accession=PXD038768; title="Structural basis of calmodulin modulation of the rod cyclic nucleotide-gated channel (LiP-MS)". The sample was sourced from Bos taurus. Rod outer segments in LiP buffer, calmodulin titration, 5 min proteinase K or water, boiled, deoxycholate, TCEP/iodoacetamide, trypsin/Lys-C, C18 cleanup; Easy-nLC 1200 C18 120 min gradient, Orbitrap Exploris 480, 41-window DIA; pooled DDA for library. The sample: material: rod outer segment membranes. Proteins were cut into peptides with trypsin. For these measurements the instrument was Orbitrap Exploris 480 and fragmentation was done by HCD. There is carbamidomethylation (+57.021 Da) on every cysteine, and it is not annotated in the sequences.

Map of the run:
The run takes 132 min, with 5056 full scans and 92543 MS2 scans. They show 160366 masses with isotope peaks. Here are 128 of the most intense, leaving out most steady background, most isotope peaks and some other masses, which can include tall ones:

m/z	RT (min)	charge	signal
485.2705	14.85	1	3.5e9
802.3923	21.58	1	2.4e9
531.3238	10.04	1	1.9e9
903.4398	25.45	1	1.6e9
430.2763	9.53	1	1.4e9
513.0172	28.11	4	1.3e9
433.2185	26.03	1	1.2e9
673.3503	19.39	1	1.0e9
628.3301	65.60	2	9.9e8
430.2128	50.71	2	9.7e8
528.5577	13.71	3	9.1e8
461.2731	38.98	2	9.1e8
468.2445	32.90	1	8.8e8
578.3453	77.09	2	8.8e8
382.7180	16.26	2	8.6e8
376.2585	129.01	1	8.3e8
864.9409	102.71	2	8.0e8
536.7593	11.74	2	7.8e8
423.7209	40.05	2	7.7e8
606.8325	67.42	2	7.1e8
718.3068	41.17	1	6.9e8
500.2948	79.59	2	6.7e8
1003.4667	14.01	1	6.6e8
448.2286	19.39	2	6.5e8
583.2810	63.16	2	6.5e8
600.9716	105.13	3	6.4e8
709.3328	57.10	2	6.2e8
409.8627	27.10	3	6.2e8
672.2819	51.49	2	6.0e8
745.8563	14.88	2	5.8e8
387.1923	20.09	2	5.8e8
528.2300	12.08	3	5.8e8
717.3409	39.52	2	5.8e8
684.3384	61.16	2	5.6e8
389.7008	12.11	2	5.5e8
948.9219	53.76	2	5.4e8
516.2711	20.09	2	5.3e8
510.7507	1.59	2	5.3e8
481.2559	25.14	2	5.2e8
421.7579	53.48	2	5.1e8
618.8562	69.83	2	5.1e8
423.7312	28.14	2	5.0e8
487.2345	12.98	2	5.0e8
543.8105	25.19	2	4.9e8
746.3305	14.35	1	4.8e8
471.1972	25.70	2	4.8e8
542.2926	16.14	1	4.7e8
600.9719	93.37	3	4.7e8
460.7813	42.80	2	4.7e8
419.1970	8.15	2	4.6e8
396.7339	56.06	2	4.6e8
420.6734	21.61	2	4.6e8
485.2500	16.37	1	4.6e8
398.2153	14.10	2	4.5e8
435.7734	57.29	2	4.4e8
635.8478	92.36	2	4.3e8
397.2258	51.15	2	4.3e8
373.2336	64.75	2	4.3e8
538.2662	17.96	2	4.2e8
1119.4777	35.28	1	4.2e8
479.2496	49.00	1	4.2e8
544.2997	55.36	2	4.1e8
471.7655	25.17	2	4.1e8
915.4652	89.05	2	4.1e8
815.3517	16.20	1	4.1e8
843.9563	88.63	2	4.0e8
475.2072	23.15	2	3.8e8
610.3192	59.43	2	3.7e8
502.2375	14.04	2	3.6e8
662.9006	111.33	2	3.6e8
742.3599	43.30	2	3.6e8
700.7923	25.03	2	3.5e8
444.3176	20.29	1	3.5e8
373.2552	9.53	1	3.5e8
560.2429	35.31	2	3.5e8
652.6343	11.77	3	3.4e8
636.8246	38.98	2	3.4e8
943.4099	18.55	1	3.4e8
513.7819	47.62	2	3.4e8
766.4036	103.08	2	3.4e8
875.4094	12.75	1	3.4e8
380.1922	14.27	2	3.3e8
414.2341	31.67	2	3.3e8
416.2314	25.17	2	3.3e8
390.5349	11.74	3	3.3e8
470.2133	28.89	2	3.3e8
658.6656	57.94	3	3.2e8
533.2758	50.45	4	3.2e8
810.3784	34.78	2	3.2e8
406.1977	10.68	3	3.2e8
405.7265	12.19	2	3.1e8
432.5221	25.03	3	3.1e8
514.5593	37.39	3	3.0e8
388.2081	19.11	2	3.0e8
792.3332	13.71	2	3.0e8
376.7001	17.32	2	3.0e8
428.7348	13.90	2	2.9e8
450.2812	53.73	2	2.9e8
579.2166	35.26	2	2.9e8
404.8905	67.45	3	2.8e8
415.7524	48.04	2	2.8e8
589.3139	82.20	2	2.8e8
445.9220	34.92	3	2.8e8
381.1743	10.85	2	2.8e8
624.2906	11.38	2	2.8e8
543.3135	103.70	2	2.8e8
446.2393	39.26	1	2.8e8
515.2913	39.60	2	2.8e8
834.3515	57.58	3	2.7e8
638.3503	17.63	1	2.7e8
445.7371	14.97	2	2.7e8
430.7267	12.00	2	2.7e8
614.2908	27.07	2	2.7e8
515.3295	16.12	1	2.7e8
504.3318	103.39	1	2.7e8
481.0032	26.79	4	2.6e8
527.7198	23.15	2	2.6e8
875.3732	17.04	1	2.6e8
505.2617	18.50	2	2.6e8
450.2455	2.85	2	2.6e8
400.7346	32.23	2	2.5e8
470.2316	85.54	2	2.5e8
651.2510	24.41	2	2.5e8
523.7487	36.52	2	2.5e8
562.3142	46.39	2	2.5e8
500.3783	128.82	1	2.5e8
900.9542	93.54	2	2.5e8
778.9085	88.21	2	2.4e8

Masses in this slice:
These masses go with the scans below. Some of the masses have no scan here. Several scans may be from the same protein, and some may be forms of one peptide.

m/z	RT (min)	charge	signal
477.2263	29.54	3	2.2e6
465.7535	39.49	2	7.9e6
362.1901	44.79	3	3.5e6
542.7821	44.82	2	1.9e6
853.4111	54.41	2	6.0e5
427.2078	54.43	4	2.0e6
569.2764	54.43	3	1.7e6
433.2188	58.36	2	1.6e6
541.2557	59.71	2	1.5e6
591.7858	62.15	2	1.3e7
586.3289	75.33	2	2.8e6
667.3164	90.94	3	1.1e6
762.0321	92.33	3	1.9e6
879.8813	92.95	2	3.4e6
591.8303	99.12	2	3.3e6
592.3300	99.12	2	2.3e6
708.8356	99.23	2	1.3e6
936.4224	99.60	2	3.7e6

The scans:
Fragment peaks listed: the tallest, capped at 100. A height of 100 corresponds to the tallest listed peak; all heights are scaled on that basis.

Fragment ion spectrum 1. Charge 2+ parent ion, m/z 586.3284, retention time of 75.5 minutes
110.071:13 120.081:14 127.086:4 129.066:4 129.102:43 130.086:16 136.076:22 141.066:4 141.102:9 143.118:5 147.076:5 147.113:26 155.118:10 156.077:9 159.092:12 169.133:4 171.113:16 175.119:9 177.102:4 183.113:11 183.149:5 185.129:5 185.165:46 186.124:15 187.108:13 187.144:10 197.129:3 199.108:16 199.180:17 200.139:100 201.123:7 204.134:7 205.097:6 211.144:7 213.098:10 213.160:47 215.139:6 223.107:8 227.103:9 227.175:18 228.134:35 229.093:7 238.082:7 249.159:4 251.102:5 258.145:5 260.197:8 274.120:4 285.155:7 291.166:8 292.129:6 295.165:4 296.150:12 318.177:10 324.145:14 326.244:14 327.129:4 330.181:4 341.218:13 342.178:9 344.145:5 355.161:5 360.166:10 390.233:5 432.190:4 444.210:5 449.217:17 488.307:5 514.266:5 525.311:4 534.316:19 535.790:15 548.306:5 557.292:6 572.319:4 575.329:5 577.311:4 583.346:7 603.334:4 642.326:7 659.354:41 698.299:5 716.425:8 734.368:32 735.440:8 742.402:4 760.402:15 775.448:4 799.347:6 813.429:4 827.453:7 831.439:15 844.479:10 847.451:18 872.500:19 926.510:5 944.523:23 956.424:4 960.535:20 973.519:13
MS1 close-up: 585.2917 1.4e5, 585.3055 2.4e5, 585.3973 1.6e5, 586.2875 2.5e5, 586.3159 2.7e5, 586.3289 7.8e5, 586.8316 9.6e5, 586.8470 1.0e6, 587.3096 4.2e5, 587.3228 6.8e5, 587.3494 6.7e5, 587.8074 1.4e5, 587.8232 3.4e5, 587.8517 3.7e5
Candidate peptides:
1. NILATPIMNGK 0.99
Peak annotations:
- y1+, 147.11
- y2+, 204.13
- y3+, 318.18
- y4+, 449.22
- y6+, 659.35
- y6++, 330.18
- y7+, 760.40
- y8+, 831.44
- y9+, 944.52
- b2+, 228.13
- b3+, 341.22
- y1-H2O+, 129.10
- y1-NH3+, 130.09
- y2-H2O+, 186.12
- y2-NH3+, 187.11
- y4-NH3+, 432.19
- y6-NH3+, 642.33
- y8-H2O+, 813.43
- y9-H2O+, 926.51
- a2+, 200.14

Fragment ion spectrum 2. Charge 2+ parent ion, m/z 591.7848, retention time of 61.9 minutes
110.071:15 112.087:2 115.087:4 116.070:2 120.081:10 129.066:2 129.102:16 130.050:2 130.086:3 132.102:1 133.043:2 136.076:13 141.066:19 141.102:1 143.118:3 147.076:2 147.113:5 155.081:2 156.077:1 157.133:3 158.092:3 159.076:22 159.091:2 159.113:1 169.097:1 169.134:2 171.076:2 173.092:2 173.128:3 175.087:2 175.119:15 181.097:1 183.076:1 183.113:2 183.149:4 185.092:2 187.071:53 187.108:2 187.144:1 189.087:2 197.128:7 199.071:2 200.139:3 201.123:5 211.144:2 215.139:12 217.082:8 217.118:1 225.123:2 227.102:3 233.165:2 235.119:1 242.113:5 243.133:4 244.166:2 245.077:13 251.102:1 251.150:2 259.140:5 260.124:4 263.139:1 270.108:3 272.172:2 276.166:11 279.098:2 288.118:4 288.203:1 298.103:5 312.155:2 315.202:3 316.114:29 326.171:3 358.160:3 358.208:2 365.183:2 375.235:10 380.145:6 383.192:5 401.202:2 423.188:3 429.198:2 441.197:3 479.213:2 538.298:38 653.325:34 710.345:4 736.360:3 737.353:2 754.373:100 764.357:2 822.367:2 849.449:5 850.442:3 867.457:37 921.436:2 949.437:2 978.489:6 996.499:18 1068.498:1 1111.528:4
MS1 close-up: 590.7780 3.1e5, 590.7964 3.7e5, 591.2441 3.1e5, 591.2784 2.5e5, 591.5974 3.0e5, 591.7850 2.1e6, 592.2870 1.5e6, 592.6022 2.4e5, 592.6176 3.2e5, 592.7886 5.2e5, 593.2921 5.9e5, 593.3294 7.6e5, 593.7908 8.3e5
Candidate peptides:
1. ADELTDYVTR 0.99
Peak annotations:
- y1+, 175.12
- y2+, 276.17
- y3+, 375.24
- y4+, 538.30
- y5+, 653.33
- y6+, 754.37
- y7+, 867.46
- y8+, 996.50
- y9+, 1111.53
- b2+, 187.07
- b3+, 316.11
- b4+, 429.20
- y1-NH3+, 158.09
- y2-NH3+, 259.14
- y3-NH3+, 358.21
- y6-H2O+, 736.36
- y6-NH3+, 737.35
- y7-H2O+, 849.45
- y8-H2O+, 978.49
- b3-H2O+, 298.10
- a2+, 159.08
- a3+, 288.12
- a4+, 401.20
- VT-CO internal, 173.13
- VT-H2O internal, 183.11
- LT-CO internal, 187.14
- TD-CO internal, 189.09
- LT-H2O internal, 197.13
- TD-H2O internal, 199.07
- VT internal, 201.12
- LT internal, 215.14
- TD internal, 217.08
- EL-H2O internal, 225.12
- EL internal, 243.13
- DE internal, 245.08
- DY-CO internal, 251.10
- YV internal, 263.14
- DY internal, 279.10
- DEL internal, 358.16
- TDY internal, 380.15
- TDYV internal, 479.21
- immonium R-NH3, 112.09
- immonium Y, 136.08

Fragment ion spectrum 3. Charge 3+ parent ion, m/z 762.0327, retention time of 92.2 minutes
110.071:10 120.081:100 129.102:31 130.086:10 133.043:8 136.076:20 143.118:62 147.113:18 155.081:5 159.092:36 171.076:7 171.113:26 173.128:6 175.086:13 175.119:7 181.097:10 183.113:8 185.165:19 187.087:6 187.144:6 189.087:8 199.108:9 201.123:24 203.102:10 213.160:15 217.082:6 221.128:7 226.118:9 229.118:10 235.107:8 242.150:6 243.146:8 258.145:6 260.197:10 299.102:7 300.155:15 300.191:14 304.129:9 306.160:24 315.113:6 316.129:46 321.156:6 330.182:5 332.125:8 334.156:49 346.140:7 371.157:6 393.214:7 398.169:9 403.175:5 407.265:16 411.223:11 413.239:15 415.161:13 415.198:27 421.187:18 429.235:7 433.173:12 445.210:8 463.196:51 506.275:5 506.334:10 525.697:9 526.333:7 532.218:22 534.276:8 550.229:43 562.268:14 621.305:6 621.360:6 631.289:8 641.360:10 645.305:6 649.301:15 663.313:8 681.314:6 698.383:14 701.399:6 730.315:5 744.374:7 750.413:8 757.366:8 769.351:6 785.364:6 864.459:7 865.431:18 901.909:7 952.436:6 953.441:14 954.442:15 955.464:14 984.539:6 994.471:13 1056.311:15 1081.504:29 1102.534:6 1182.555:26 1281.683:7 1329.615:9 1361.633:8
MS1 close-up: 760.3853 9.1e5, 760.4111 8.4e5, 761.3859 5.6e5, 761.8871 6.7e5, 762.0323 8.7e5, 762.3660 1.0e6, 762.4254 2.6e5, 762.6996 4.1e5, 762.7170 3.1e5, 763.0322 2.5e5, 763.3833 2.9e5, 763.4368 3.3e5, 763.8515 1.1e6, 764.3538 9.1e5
Candidate peptides:
1. AVNKLDGPCFTSEDEDVFLK 0.99
Peak annotations:
- y1+, 147.11
- y2+, 260.20
- y3+, 407.27
- y4+, 506.33
- y5+, 621.36
- y7+, 865.43
- y8+, 994.47
- y9+, 1081.50
- y10+, 1182.56
- y11+, 1329.62
- b2+, 171.11
- b5+, 526.33
- b6+, 641.36
- b7+, 698.38
- b9+, 955.46
- b10+, 1102.53
- y1-H2O+, 129.10
- y1-NH3+, 130.09
- a2+, 143.12
- GPC internal, 315.11
- immonium F, 120.08
- immonium C(cam), 133.04

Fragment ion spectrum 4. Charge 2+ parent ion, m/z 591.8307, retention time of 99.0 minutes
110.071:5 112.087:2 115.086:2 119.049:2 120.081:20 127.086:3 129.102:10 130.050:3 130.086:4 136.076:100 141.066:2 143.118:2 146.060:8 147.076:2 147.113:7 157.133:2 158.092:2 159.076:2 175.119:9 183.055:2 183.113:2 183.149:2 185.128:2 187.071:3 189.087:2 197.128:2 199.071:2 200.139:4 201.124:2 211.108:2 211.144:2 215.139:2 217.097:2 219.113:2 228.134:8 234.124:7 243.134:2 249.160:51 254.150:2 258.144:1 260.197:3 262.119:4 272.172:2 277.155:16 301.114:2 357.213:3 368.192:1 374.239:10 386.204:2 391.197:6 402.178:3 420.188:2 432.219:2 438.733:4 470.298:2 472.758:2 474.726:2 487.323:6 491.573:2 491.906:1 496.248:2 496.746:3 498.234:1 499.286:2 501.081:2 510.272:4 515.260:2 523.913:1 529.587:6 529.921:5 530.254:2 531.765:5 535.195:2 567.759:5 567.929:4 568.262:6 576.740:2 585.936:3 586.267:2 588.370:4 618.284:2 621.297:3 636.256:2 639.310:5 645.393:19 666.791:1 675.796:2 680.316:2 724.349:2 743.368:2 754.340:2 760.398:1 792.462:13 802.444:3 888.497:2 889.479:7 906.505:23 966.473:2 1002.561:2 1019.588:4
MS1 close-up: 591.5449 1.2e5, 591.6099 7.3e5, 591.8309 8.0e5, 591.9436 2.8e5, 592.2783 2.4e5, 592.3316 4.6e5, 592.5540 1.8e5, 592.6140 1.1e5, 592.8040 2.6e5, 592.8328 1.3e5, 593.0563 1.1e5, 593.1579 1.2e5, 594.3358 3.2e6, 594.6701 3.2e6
Candidate peptides:
1. YLNFGTLNLK 0.99
Peak annotations:
- y1+, 147.11
- y2+, 260.20
- y3+, 374.24
- y4+, 487.32
- y5+, 588.37
- y6+, 645.39
- y7+, 792.46
- y8+, 906.51
- y9+, 1019.59
- b2+, 277.16
- b3+, 391.20
- y1-H2O+, 129.10
- y1-NH3+, 130.09
- y3-NH3+, 357.21
- y4-NH3+, 470.30
- y8-H2O+, 888.50
- y8-NH3+, 889.48
- y9-NH3+, 1002.56
- a2+, 249.16
- GT-H2O internal, 141.07
- GT internal, 159.08
- TL-H2O internal, 197.13
- LN-CO internal, 200.14
- TL internal, 215.14
- LN internal, 228.13
- NF-CO internal, 234.12
- NF internal, 262.12
- GTLN internal, 386.20
- NFGT internal, 420.19
- immonium F, 120.08
- immonium Y, 136.08

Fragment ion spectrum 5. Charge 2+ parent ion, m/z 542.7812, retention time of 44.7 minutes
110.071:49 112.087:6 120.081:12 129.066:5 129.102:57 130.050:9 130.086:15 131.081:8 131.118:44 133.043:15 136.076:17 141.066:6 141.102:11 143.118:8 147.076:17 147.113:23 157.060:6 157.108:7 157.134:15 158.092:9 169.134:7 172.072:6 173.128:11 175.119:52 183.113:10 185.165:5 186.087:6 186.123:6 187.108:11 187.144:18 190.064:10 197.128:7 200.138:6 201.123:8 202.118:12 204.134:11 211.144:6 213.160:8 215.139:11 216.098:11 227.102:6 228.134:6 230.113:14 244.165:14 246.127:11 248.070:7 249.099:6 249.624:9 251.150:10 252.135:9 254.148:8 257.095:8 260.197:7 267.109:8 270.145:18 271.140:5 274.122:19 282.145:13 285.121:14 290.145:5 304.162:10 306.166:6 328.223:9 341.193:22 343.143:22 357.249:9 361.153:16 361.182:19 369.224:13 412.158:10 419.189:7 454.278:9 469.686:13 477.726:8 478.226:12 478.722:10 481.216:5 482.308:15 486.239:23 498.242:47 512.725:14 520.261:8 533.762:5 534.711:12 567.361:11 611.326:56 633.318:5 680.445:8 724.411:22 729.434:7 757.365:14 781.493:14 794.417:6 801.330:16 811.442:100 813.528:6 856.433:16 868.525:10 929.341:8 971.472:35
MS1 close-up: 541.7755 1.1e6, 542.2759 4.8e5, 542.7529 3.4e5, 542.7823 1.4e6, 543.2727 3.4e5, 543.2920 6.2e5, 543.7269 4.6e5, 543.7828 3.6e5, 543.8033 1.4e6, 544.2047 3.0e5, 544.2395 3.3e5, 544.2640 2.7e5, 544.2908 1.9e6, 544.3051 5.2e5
Candidate peptides:
1. LCSILHADR 0.99
Peak annotations:
- y1+, 175.12
- y2+, 290.15
- y3+, 361.18
- y4+, 498.24
- y4++, 249.62
- y5+, 611.33
- y5++, 306.17
- y6+, 724.41
- y7+, 811.44
- y8+, 971.47
- y8++, 486.24
- b2+, 274.12
- b3+, 361.15
- y1-H2O+, 157.11
- y1-NH3+, 158.09
- y4-NH3+, 481.22
- y7-NH3+, 794.42
- y8-NH3++, 477.73
- b3-H2O+, 343.14
- a2+, 246.13
- immonium H, 110.07
- immonium R-NH3, 112.09
- immonium C(cam), 133.04

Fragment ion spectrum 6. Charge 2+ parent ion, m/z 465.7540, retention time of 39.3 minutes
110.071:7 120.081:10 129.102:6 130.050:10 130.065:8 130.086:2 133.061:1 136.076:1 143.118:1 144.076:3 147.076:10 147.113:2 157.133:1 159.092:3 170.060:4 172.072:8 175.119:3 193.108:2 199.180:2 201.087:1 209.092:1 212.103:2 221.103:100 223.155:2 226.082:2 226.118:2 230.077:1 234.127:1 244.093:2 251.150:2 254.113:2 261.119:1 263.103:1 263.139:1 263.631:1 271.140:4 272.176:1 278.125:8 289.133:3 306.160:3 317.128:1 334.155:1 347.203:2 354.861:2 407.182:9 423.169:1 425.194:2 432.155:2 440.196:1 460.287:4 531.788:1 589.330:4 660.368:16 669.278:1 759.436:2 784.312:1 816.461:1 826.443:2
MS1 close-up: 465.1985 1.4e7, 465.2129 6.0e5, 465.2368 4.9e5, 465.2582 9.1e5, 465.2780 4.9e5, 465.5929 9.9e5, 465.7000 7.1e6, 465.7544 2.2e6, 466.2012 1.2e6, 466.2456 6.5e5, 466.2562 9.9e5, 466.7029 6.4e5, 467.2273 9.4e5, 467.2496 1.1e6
Candidate peptides:
1. NGVAELATR 0.99
Peak annotations:
- y1+, 175.12
- y3+, 347.20
- y4+, 460.29
- y5+, 589.33
- y6+, 660.37
- y7+, 759.44
- y8+, 816.46
- b2+, 172.07
- b3+, 271.14
- b3-NH3+, 254.11
- a2+, 144.08

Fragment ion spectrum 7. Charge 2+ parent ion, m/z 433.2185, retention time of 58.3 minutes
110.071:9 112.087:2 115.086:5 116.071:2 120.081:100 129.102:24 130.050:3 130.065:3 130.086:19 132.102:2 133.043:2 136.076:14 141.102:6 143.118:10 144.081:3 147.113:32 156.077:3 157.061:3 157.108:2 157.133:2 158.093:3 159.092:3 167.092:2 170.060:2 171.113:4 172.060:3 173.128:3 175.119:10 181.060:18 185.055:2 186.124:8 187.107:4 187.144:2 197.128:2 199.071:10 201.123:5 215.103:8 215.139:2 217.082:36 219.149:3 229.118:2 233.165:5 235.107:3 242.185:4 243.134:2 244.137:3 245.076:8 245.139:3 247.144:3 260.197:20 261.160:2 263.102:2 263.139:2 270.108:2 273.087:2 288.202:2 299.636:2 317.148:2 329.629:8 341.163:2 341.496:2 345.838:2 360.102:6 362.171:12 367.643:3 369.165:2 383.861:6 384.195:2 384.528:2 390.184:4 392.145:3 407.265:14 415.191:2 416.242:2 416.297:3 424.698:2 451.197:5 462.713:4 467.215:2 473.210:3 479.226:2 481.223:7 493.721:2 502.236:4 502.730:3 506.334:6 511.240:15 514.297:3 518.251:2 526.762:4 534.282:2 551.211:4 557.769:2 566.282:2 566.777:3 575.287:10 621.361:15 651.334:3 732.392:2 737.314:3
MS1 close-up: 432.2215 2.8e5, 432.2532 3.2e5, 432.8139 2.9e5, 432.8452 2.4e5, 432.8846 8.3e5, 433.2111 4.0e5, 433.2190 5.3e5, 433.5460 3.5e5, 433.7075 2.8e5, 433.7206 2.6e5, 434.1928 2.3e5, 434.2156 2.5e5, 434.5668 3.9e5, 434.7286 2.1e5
Relative to scan 3, the neutral mass is about 1418.65 Da lighter. Shared peaks include that scan's y1+, y2+, y3+, y4+ and y5+.
Candidate peptides:
1. DEDVFLK 0.98
Peak annotations:
- y1+, 147.11
- y2+, 260.20
- y3+, 407.27
- y4+, 506.33
- y5+, 621.36
- b2+, 245.08
- b3+, 360.10
- y1-H2O+, 129.10
- y1-NH3+, 130.09
- y2-H2O+, 242.19
- y6-H2O+, 732.39
- a2+, 217.08
- DV-CO internal, 187.11
- DV internal, 215.10
- VF-CO internal, 219.15
- FL-CO internal, 233.17
- VF internal, 247.14
- FL internal, 261.16
- DVF internal, 362.17
- immonium F, 120.08

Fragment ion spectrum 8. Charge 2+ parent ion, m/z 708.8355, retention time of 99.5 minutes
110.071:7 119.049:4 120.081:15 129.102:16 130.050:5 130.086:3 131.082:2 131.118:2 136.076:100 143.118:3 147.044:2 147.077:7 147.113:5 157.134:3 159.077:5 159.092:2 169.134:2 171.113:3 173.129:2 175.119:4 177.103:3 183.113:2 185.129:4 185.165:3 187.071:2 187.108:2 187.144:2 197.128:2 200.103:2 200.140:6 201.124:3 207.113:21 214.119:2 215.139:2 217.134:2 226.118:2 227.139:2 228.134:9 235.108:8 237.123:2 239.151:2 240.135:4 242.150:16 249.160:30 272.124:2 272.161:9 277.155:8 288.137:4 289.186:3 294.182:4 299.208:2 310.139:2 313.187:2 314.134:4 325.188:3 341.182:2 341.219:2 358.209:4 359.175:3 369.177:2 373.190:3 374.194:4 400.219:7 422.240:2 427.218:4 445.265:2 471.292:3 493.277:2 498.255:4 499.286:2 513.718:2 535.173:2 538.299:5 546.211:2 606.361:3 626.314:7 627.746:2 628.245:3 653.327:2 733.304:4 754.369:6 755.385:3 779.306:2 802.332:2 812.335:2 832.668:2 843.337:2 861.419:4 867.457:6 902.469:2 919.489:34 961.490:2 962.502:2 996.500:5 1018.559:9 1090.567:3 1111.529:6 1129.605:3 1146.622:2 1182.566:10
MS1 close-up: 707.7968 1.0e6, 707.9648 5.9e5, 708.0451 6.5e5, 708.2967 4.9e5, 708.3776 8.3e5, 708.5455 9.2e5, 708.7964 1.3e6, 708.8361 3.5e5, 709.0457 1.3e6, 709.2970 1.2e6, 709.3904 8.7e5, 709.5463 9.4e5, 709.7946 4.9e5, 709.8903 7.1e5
Compared with scan 2, this peptide measures about 234.10 Da heavier. Recurring here: scan 2's y1+, y4+, y5+, y6+, y7+, y8+ and y9+.
Candidate peptides:
1. SFADELTDYVTR 0.98
Peak annotations:
- y1+, 175.12
- y4+, 538.30
- y5+, 653.33
- y6+, 754.37
- y7+, 867.46
- y8+, 996.50
- y9+, 1111.53
- y10+, 1182.57
- b2+, 235.11
- y3-NH3+, 358.21
- y6-NH3++, 369.18
- b3-H2O+, 288.14
- a2+, 207.11
- immonium F, 120.08
- immonium Y, 136.08

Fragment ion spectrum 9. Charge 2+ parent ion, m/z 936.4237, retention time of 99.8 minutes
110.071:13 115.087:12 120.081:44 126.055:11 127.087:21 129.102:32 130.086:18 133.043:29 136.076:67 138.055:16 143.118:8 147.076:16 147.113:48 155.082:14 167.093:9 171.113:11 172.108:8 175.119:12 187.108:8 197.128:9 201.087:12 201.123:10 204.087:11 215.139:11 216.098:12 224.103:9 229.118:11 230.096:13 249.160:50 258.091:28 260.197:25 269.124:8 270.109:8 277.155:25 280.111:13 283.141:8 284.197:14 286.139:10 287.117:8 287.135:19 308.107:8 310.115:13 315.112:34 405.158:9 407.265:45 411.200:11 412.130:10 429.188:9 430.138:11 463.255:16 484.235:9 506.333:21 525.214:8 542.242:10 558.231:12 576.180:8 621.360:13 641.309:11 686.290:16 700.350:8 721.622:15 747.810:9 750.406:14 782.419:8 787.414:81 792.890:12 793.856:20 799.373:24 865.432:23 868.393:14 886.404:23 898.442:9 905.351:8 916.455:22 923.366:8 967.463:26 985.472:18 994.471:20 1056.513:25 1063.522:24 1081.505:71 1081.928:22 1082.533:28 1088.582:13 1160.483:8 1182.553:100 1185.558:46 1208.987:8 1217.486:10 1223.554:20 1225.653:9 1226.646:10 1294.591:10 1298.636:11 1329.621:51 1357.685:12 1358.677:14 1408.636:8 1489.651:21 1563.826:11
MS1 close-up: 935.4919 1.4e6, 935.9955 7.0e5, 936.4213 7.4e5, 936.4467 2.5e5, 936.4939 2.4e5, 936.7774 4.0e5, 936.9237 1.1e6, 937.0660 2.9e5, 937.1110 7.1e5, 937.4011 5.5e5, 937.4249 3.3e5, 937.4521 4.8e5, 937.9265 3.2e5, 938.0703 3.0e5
Compared with scan 3, this peptide measures about 412.24 Da lighter. Recurring here: scan 3's y3+, y4+, y5+, y7+, y8+, y9+, y10+ and y11+. Shifted by that mass: scan 3's b6+ to 229.12 (b2+ here), b7+ to 286.14 (b3+ here).
Candidate peptides:
1. LDGPCFTSEDEDVFLK 0.99
Peak annotations:
- y1+, 147.11
- y2+, 260.20
- y3+, 407.27
- y4+, 506.33
- y5+, 621.36
- y6+, 750.41
- y7+, 865.43
- y8+, 994.47
- y9+, 1081.51
- y10+, 1182.55
- y11+, 1329.62
- y12+, 1489.65
- y13++, 793.86
- b2+, 229.12
- b3+, 286.14
- y1-H2O+, 129.10
- y1-NH3+, 130.09
- b5-H2O+, 525.21
- a2+, 201.12
- DGP internal, 270.11
- GPC internal, 315.11
- PCF internal, 405.16
- DGPC internal, 430.14
- immonium F, 120.08
- immonium C(cam), 133.04

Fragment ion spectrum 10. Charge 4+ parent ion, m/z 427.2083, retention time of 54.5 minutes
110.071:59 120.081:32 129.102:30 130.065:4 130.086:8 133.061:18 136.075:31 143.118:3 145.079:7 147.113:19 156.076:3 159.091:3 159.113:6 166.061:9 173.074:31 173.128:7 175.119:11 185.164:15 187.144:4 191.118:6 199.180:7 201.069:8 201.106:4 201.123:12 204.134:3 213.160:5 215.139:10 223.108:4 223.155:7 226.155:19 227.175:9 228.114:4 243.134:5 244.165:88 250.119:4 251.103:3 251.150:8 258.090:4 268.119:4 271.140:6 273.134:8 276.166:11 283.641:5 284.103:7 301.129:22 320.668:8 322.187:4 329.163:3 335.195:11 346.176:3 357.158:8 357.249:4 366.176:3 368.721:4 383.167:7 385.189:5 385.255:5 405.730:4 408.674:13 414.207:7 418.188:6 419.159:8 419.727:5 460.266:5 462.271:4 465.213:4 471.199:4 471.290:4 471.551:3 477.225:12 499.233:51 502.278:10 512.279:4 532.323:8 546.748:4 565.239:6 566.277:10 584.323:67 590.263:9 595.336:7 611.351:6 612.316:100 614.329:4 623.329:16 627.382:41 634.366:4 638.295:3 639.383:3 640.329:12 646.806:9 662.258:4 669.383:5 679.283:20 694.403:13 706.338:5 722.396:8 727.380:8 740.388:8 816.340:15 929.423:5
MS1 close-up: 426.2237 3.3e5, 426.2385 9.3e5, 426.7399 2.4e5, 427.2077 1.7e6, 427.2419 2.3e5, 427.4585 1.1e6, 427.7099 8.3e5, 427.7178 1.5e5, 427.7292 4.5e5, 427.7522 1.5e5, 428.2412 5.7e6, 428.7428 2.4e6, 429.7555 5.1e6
Candidate peptides:
1. IYHLSYLHNCETR 0.99
Peak annotations:
- y1+, 175.12
- y2+, 276.17
- y4+, 565.24
- y5+, 679.28
- y6+, 816.34
- y6++, 408.67
- y7+, 929.42
- y7++, 465.21
- y8++, 546.75
- y9++, 590.26
- y10++, 646.81
- y11+++, 477.23
- b5+, 614.33
- y5-NH3+, 662.26
- y10-NH3++, 638.30
- immonium H, 110.07
- immonium Y, 136.08

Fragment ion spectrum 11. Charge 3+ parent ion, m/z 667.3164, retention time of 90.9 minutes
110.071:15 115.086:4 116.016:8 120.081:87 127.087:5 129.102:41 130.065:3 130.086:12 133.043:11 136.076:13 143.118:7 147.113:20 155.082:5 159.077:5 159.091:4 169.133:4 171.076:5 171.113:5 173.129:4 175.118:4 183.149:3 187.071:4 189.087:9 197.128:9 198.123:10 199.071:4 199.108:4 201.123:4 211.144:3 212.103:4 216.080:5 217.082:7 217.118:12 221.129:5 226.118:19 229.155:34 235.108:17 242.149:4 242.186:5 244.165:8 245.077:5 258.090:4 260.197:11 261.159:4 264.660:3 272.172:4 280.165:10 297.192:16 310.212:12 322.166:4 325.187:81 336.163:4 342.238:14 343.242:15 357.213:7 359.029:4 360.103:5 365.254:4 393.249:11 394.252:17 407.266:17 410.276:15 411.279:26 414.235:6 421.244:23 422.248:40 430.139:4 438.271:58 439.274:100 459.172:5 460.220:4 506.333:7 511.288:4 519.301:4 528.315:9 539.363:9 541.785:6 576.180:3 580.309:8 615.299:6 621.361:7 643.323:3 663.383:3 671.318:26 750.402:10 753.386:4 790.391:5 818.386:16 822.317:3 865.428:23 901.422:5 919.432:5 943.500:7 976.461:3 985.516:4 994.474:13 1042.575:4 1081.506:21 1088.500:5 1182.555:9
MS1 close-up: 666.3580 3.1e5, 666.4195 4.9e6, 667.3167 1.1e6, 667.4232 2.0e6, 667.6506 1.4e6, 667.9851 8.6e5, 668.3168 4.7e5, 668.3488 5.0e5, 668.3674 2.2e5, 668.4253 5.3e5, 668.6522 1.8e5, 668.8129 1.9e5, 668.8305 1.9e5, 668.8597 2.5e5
Compared with scan 9, the neutral mass is about 128.09 Da heavier. Shared peaks include that scan's y3+, y4+, y5+, y6+, y7+, y8+, y9+ and y10+. Moved by the same mass: that scan's b2+ to 357.21 (b3+ here), b3+ to 414.24 (b4+ here).
Candidate peptides:
1. KLDGPCFTSEDEDVFLK 0.99
Peak annotations:
- y1+, 147.11
- y2+, 260.20
- y3+, 407.27
- y4+, 506.33
- y5+, 621.36
- y6+, 750.40
- y7+, 865.43
- y8+, 994.47
- y9+, 1081.51
- y10+, 1182.56
- b2+, 242.19
- b3+, 357.21
- b4+, 414.24
- b5+, 511.29
- b6+, 671.32
- b6++, 336.16
- b7+, 818.39
- b8+, 919.43
- b8++, 460.22
- y1-H2O+, 129.10
- y1-NH3+, 130.09
- y8-H2O+, 976.46
- b4-NH3++, 199.11
- b8-H2O+, 901.42
- a6+, 643.32
- a7+, 790.39
- DED internal, 360.10
- DGPC internal, 430.14
- DEDV internal, 459.17
- immonium F, 120.08
- immonium C(cam), 133.04

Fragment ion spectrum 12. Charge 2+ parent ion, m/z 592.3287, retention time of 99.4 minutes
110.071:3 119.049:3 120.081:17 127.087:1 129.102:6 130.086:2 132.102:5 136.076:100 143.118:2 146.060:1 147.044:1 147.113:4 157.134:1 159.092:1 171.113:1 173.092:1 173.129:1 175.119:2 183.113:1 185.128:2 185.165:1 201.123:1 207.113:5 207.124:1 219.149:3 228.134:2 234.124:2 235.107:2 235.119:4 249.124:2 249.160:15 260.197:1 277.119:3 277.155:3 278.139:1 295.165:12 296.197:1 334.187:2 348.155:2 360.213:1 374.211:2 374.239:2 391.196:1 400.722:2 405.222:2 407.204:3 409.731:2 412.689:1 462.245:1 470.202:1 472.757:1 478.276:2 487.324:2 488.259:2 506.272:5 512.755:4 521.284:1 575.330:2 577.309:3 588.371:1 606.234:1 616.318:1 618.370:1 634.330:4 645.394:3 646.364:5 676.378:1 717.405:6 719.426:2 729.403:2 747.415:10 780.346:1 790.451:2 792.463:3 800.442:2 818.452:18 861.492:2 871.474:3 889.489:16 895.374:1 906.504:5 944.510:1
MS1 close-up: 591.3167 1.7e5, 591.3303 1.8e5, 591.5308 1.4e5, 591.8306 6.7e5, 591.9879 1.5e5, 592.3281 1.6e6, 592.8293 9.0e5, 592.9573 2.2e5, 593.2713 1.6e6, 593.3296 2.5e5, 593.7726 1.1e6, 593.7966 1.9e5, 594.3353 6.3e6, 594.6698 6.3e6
Candidate peptides:
1. YLNFGTLNLK picked at isotope +1 0.95
Peak annotations:
- y1+, 147.11
- y2+, 260.20
- y3+, 374.24
- y4+, 487.32
- y5+, 588.37
- y6+, 645.39
- y7+, 792.46
- y8+, 906.50
- b2+, 277.16
- b3+, 391.20
- y1-H2O+, 129.10
- y1-NH3+, 130.09
- a2+, 249.16
- LN internal, 228.13
- immonium F, 120.08
- immonium Y, 136.08

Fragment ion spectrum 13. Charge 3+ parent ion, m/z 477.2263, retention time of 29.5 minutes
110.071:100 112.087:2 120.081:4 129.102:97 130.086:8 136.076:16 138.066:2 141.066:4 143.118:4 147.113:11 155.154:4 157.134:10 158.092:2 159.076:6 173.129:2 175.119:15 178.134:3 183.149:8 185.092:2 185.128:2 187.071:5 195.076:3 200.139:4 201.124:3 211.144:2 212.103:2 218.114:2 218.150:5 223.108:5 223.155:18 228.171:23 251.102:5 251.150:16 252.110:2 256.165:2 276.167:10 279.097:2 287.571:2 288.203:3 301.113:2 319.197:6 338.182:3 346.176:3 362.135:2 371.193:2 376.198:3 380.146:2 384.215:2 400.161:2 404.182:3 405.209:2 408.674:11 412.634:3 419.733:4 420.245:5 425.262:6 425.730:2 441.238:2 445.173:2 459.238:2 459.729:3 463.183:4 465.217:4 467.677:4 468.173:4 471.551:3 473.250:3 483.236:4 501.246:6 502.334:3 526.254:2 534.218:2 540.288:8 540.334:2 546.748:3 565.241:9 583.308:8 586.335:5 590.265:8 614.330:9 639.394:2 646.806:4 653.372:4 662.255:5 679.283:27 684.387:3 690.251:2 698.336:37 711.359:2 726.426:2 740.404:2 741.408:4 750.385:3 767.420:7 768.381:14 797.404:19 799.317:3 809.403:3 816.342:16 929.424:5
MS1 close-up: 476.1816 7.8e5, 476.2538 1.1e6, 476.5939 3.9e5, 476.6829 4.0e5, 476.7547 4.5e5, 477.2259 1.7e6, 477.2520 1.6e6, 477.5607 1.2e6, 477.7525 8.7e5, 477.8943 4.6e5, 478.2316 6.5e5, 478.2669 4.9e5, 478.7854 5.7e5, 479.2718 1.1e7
Compared with scan 10, this peptide measures about 276.15 Da lighter. The peaks in common include that scan's y5+, y6+, y6++, y7+, y7++, y8++, y9++ and y10++. Shifted by that mass: that scan's b5+ to 338.18 (b3+ here).
Candidate peptides:
1. HLSYLHNCETR 0.99
Peak annotations:
- y1+, 175.12
- y2+, 276.17
- y3+, 405.21
- y4+, 565.24
- y5+, 679.28
- y6+, 816.34
- y6++, 408.67
- y7+, 929.42
- y7++, 465.22
- y8++, 546.75
- y9++, 590.27
- y10++, 646.81
- b2+, 251.15
- b3+, 338.18
- b4+, 501.25
- b5+, 614.33
- b6++, 376.20
- y1-NH3+, 158.09
- y5-NH3+, 662.26
- y6-NH3+, 799.32
- y6-NH3++, 400.16
- b4-H2O+, 483.24
- a2+, 223.16
- a4+, 473.25
- a5+, 586.34
- prec-NH3+++, 471.55
- LS-CO internal, 173.13
- LS internal, 201.12
- SY-CO internal, 223.11
- SY internal, 251.10
- HN internal, 252.11
- immonium H, 110.07
- immonium R-NH3, 112.09
- immonium Y, 136.08

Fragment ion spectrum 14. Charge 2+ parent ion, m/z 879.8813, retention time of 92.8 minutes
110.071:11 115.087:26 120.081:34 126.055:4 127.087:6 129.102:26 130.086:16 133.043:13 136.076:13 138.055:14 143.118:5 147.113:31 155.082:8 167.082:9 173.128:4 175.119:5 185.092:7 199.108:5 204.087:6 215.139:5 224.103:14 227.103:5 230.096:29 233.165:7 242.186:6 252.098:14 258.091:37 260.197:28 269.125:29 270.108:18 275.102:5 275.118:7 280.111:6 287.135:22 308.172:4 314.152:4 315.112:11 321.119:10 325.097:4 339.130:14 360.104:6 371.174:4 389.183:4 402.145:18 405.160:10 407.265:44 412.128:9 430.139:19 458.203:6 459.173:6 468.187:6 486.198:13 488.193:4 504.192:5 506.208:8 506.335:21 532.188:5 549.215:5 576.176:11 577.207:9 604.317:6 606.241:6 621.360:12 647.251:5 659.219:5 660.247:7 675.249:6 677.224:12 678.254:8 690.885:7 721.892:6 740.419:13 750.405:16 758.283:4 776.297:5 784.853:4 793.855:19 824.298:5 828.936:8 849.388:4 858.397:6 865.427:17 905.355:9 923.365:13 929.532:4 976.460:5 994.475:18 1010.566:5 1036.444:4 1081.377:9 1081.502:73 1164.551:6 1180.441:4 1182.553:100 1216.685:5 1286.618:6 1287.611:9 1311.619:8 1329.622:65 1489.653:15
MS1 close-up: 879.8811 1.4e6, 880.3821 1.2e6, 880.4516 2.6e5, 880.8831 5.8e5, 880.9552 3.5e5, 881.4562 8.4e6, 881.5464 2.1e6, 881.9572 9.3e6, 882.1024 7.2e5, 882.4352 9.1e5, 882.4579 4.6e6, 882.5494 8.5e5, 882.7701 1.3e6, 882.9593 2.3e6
Against scan 9, the neutral mass is about 113.08 Da lighter. The peaks in common include scan 9's y6+, y7+, y8+, y9+, y10+, y11+, y12+ and y13++.
Candidate peptides:
1. DGPCFTSEDEDVFLK 0.99
Peak annotations:
- y1+, 147.11
- y2+, 260.20
- y3+, 407.27
- y4+, 506.34
- y5+, 621.36
- y6+, 750.41
- y7+, 865.43
- y8+, 994.48
- y9+, 1081.50
- y10+, 1182.55
- y11+, 1329.62
- y12+, 1489.65
- y13++, 793.86
- b3+, 270.11
- b4+, 430.14
- b5+, 577.21
- b6+, 678.25
- y1-H2O+, 129.10
- y1-NH3+, 130.09
- y2-H2O+, 242.19
- y8-H2O+, 976.46
- y10-H2O+, 1164.55
- y11-H2O+, 1311.62
- y13-H2O++, 784.85
- b3-H2O+, 252.10
- b4-H2O+, 412.13
- b6-H2O+, 660.25
- a4+, 402.15
- a5+, 549.22
- GP-CO internal, 127.09
- GP internal, 155.08
- PC-CO internal, 230.10
- PC internal, 258.09
- GPC internal, 315.11
- DED internal, 360.10
- PCF internal, 405.16
- DEDV internal, 459.17
- PCFT internal, 506.21
- immonium F, 120.08
- immonium C(cam), 133.04

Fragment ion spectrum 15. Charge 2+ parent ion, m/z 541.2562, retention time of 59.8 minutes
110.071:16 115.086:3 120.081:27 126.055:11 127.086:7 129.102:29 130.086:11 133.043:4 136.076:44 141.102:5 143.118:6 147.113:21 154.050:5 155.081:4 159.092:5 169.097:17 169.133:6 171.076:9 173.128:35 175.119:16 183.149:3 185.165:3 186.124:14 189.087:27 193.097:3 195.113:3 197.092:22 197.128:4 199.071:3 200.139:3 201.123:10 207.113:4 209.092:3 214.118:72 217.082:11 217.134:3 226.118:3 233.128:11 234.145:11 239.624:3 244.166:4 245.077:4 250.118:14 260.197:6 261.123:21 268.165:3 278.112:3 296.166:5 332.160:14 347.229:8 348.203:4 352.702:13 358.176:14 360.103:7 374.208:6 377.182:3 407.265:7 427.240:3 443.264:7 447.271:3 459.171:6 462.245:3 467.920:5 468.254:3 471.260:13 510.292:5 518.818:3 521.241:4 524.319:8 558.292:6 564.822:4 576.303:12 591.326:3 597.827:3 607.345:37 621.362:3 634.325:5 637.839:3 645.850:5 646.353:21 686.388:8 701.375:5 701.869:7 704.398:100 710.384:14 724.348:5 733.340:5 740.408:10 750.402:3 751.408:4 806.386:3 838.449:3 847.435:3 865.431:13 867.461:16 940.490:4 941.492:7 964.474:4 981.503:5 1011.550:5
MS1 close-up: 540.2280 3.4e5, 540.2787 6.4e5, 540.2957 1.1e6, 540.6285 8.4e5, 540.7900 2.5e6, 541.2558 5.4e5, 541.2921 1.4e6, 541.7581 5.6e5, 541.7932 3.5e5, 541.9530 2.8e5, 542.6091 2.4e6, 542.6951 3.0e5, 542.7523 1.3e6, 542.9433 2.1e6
Compared with scan 7, the neutral mass is about 216.08 Da heavier. The peaks in common include that scan's y1+, y2+, y3+ and y5+.
Candidate peptides:
1. SEDEDVFLK 0.85
Peak annotations:
- y1+, 147.11
- y2+, 260.20
- y3+, 407.27
- y5+, 621.36
- y6+, 750.40
- y7+, 865.43
- b2+, 217.08
- y1-H2O+, 129.10
- y1-NH3+, 130.09
- b2-H2O+, 199.07
- a2+, 189.09
- immonium F, 120.08

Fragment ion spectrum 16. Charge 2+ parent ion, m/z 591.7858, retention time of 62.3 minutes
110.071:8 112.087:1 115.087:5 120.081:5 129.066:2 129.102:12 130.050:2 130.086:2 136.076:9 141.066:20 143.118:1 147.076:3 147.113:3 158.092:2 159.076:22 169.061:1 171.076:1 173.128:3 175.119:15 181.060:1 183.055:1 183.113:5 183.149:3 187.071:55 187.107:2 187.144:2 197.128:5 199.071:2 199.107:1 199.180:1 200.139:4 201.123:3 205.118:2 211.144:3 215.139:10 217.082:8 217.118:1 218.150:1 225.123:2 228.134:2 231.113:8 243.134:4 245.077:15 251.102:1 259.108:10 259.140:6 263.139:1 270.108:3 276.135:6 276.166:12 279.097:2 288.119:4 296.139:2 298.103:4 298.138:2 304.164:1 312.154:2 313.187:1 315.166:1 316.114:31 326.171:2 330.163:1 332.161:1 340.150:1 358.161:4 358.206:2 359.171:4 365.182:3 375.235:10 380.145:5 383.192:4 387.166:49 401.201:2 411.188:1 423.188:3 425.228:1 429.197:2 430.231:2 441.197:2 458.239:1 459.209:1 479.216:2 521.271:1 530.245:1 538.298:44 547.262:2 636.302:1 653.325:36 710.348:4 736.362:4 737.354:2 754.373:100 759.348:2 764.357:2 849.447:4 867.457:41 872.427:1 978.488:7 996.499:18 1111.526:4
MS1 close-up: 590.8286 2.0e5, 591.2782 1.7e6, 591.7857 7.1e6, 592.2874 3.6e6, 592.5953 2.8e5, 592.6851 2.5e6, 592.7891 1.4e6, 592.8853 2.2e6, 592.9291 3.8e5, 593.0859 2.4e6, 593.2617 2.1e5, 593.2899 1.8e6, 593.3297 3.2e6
The same precursor as scan 2 and at about the same time. Shared peaks include scan 2's y2+, y3+, y4+, y5+, y6+, y7+, y8+ and y9+.
Candidate peptides:
1. ADELTDYVTR 0.99
Peak annotations:
- y1+, 175.12
- y2+, 276.17
- y3+, 375.24
- y4+, 538.30
- y5+, 653.33
- y6+, 754.37
- y7+, 867.46
- y8+, 996.50
- y9+, 1111.53
- b2+, 187.07
- b3+, 316.11
- b4+, 429.20
- b5+, 530.25
- y1-NH3+, 158.09
- y2-NH3+, 259.14
- y3-NH3+, 358.21
- y4-NH3+, 521.27
- y5-NH3+, 636.30
- y6-H2O+, 736.36
- y7-H2O+, 849.45
- y7-H2O++, 425.23
- y8-H2O+, 978.49
- y9-H2O++, 547.26
- b2-H2O+, 169.06
- b3-H2O+, 298.10
- b4-H2O+, 411.19
- a2+, 159.08
- a3+, 288.12
- a4+, 401.20
- VT-CO internal, 173.13
- VT-H2O internal, 183.11
- LT-CO internal, 187.14
- LT-H2O internal, 197.13
- TD-H2O internal, 199.07
- VT internal, 201.12
- LT internal, 215.14
- TD internal, 217.08
- EL-H2O internal, 225.12
- EL internal, 243.13
- DE internal, 245.08
- DY-CO internal, 251.10
- YV internal, 263.14
- DY internal, 279.10
- LTD-H2O internal, 312.15
- LTD internal, 330.16
- DEL-H2O internal, 340.15
- DEL internal, 358.16
- TDY internal, 380.15
- DELT internal, 459.21
- TDYV internal, 479.22
- immonium R-NH3, 112.09
- immonium Y, 136.08

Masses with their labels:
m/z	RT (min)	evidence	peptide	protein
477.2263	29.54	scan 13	HLSYLHNCETR	PDE6B (or a close relative)
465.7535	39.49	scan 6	NGVAELATR	PDE6B
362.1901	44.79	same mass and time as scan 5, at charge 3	LCSILHADR	PDE6B
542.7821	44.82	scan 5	LCSILHADR	PDE6B
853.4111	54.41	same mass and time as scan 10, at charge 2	IYHLSYLHNCETR	PDE6B
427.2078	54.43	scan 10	IYHLSYLHNCETR	PDE6B
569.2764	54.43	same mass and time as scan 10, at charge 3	IYHLSYLHNCETR	PDE6B
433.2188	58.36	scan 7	DEDVFLK	PDE6B
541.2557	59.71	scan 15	SEDEDVFLK	PDE6B
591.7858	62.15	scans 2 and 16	ADELTDYVTR	PDE6B
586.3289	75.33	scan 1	NILATPIMNGK	PDE6B
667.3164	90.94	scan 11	KLDGPCFTSEDEDVFLK	PDE6B
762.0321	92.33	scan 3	AVNKLDGPCFTSEDEDVFLK	PDE6B
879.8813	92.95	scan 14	DGPCFTSEDEDVFLK	PDE6B
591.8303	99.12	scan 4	YLNFGTLNLK	PDE6B
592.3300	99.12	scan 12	YLNFGTLNLK picked at isotope +1	PDE6B
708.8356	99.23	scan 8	SFADELTDYVTR	PDE6B
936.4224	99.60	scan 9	LDGPCFTSEDEDVFLK	PDE6B

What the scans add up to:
- Scans 1, 2, 3, 4, 5, 6, 7, 8, 9, 10, 11, 12, 13, 14, 15 and 16: 14 peptides of Rod cGMP-specific 3',5'-cyclic phosphodiesterase subunit beta (PDE6B, P23439). These scans cover residues 83-91, 101-109, 162-184 and 192-234 of its 853 residues. 1 of the peptides could also come from a close relative.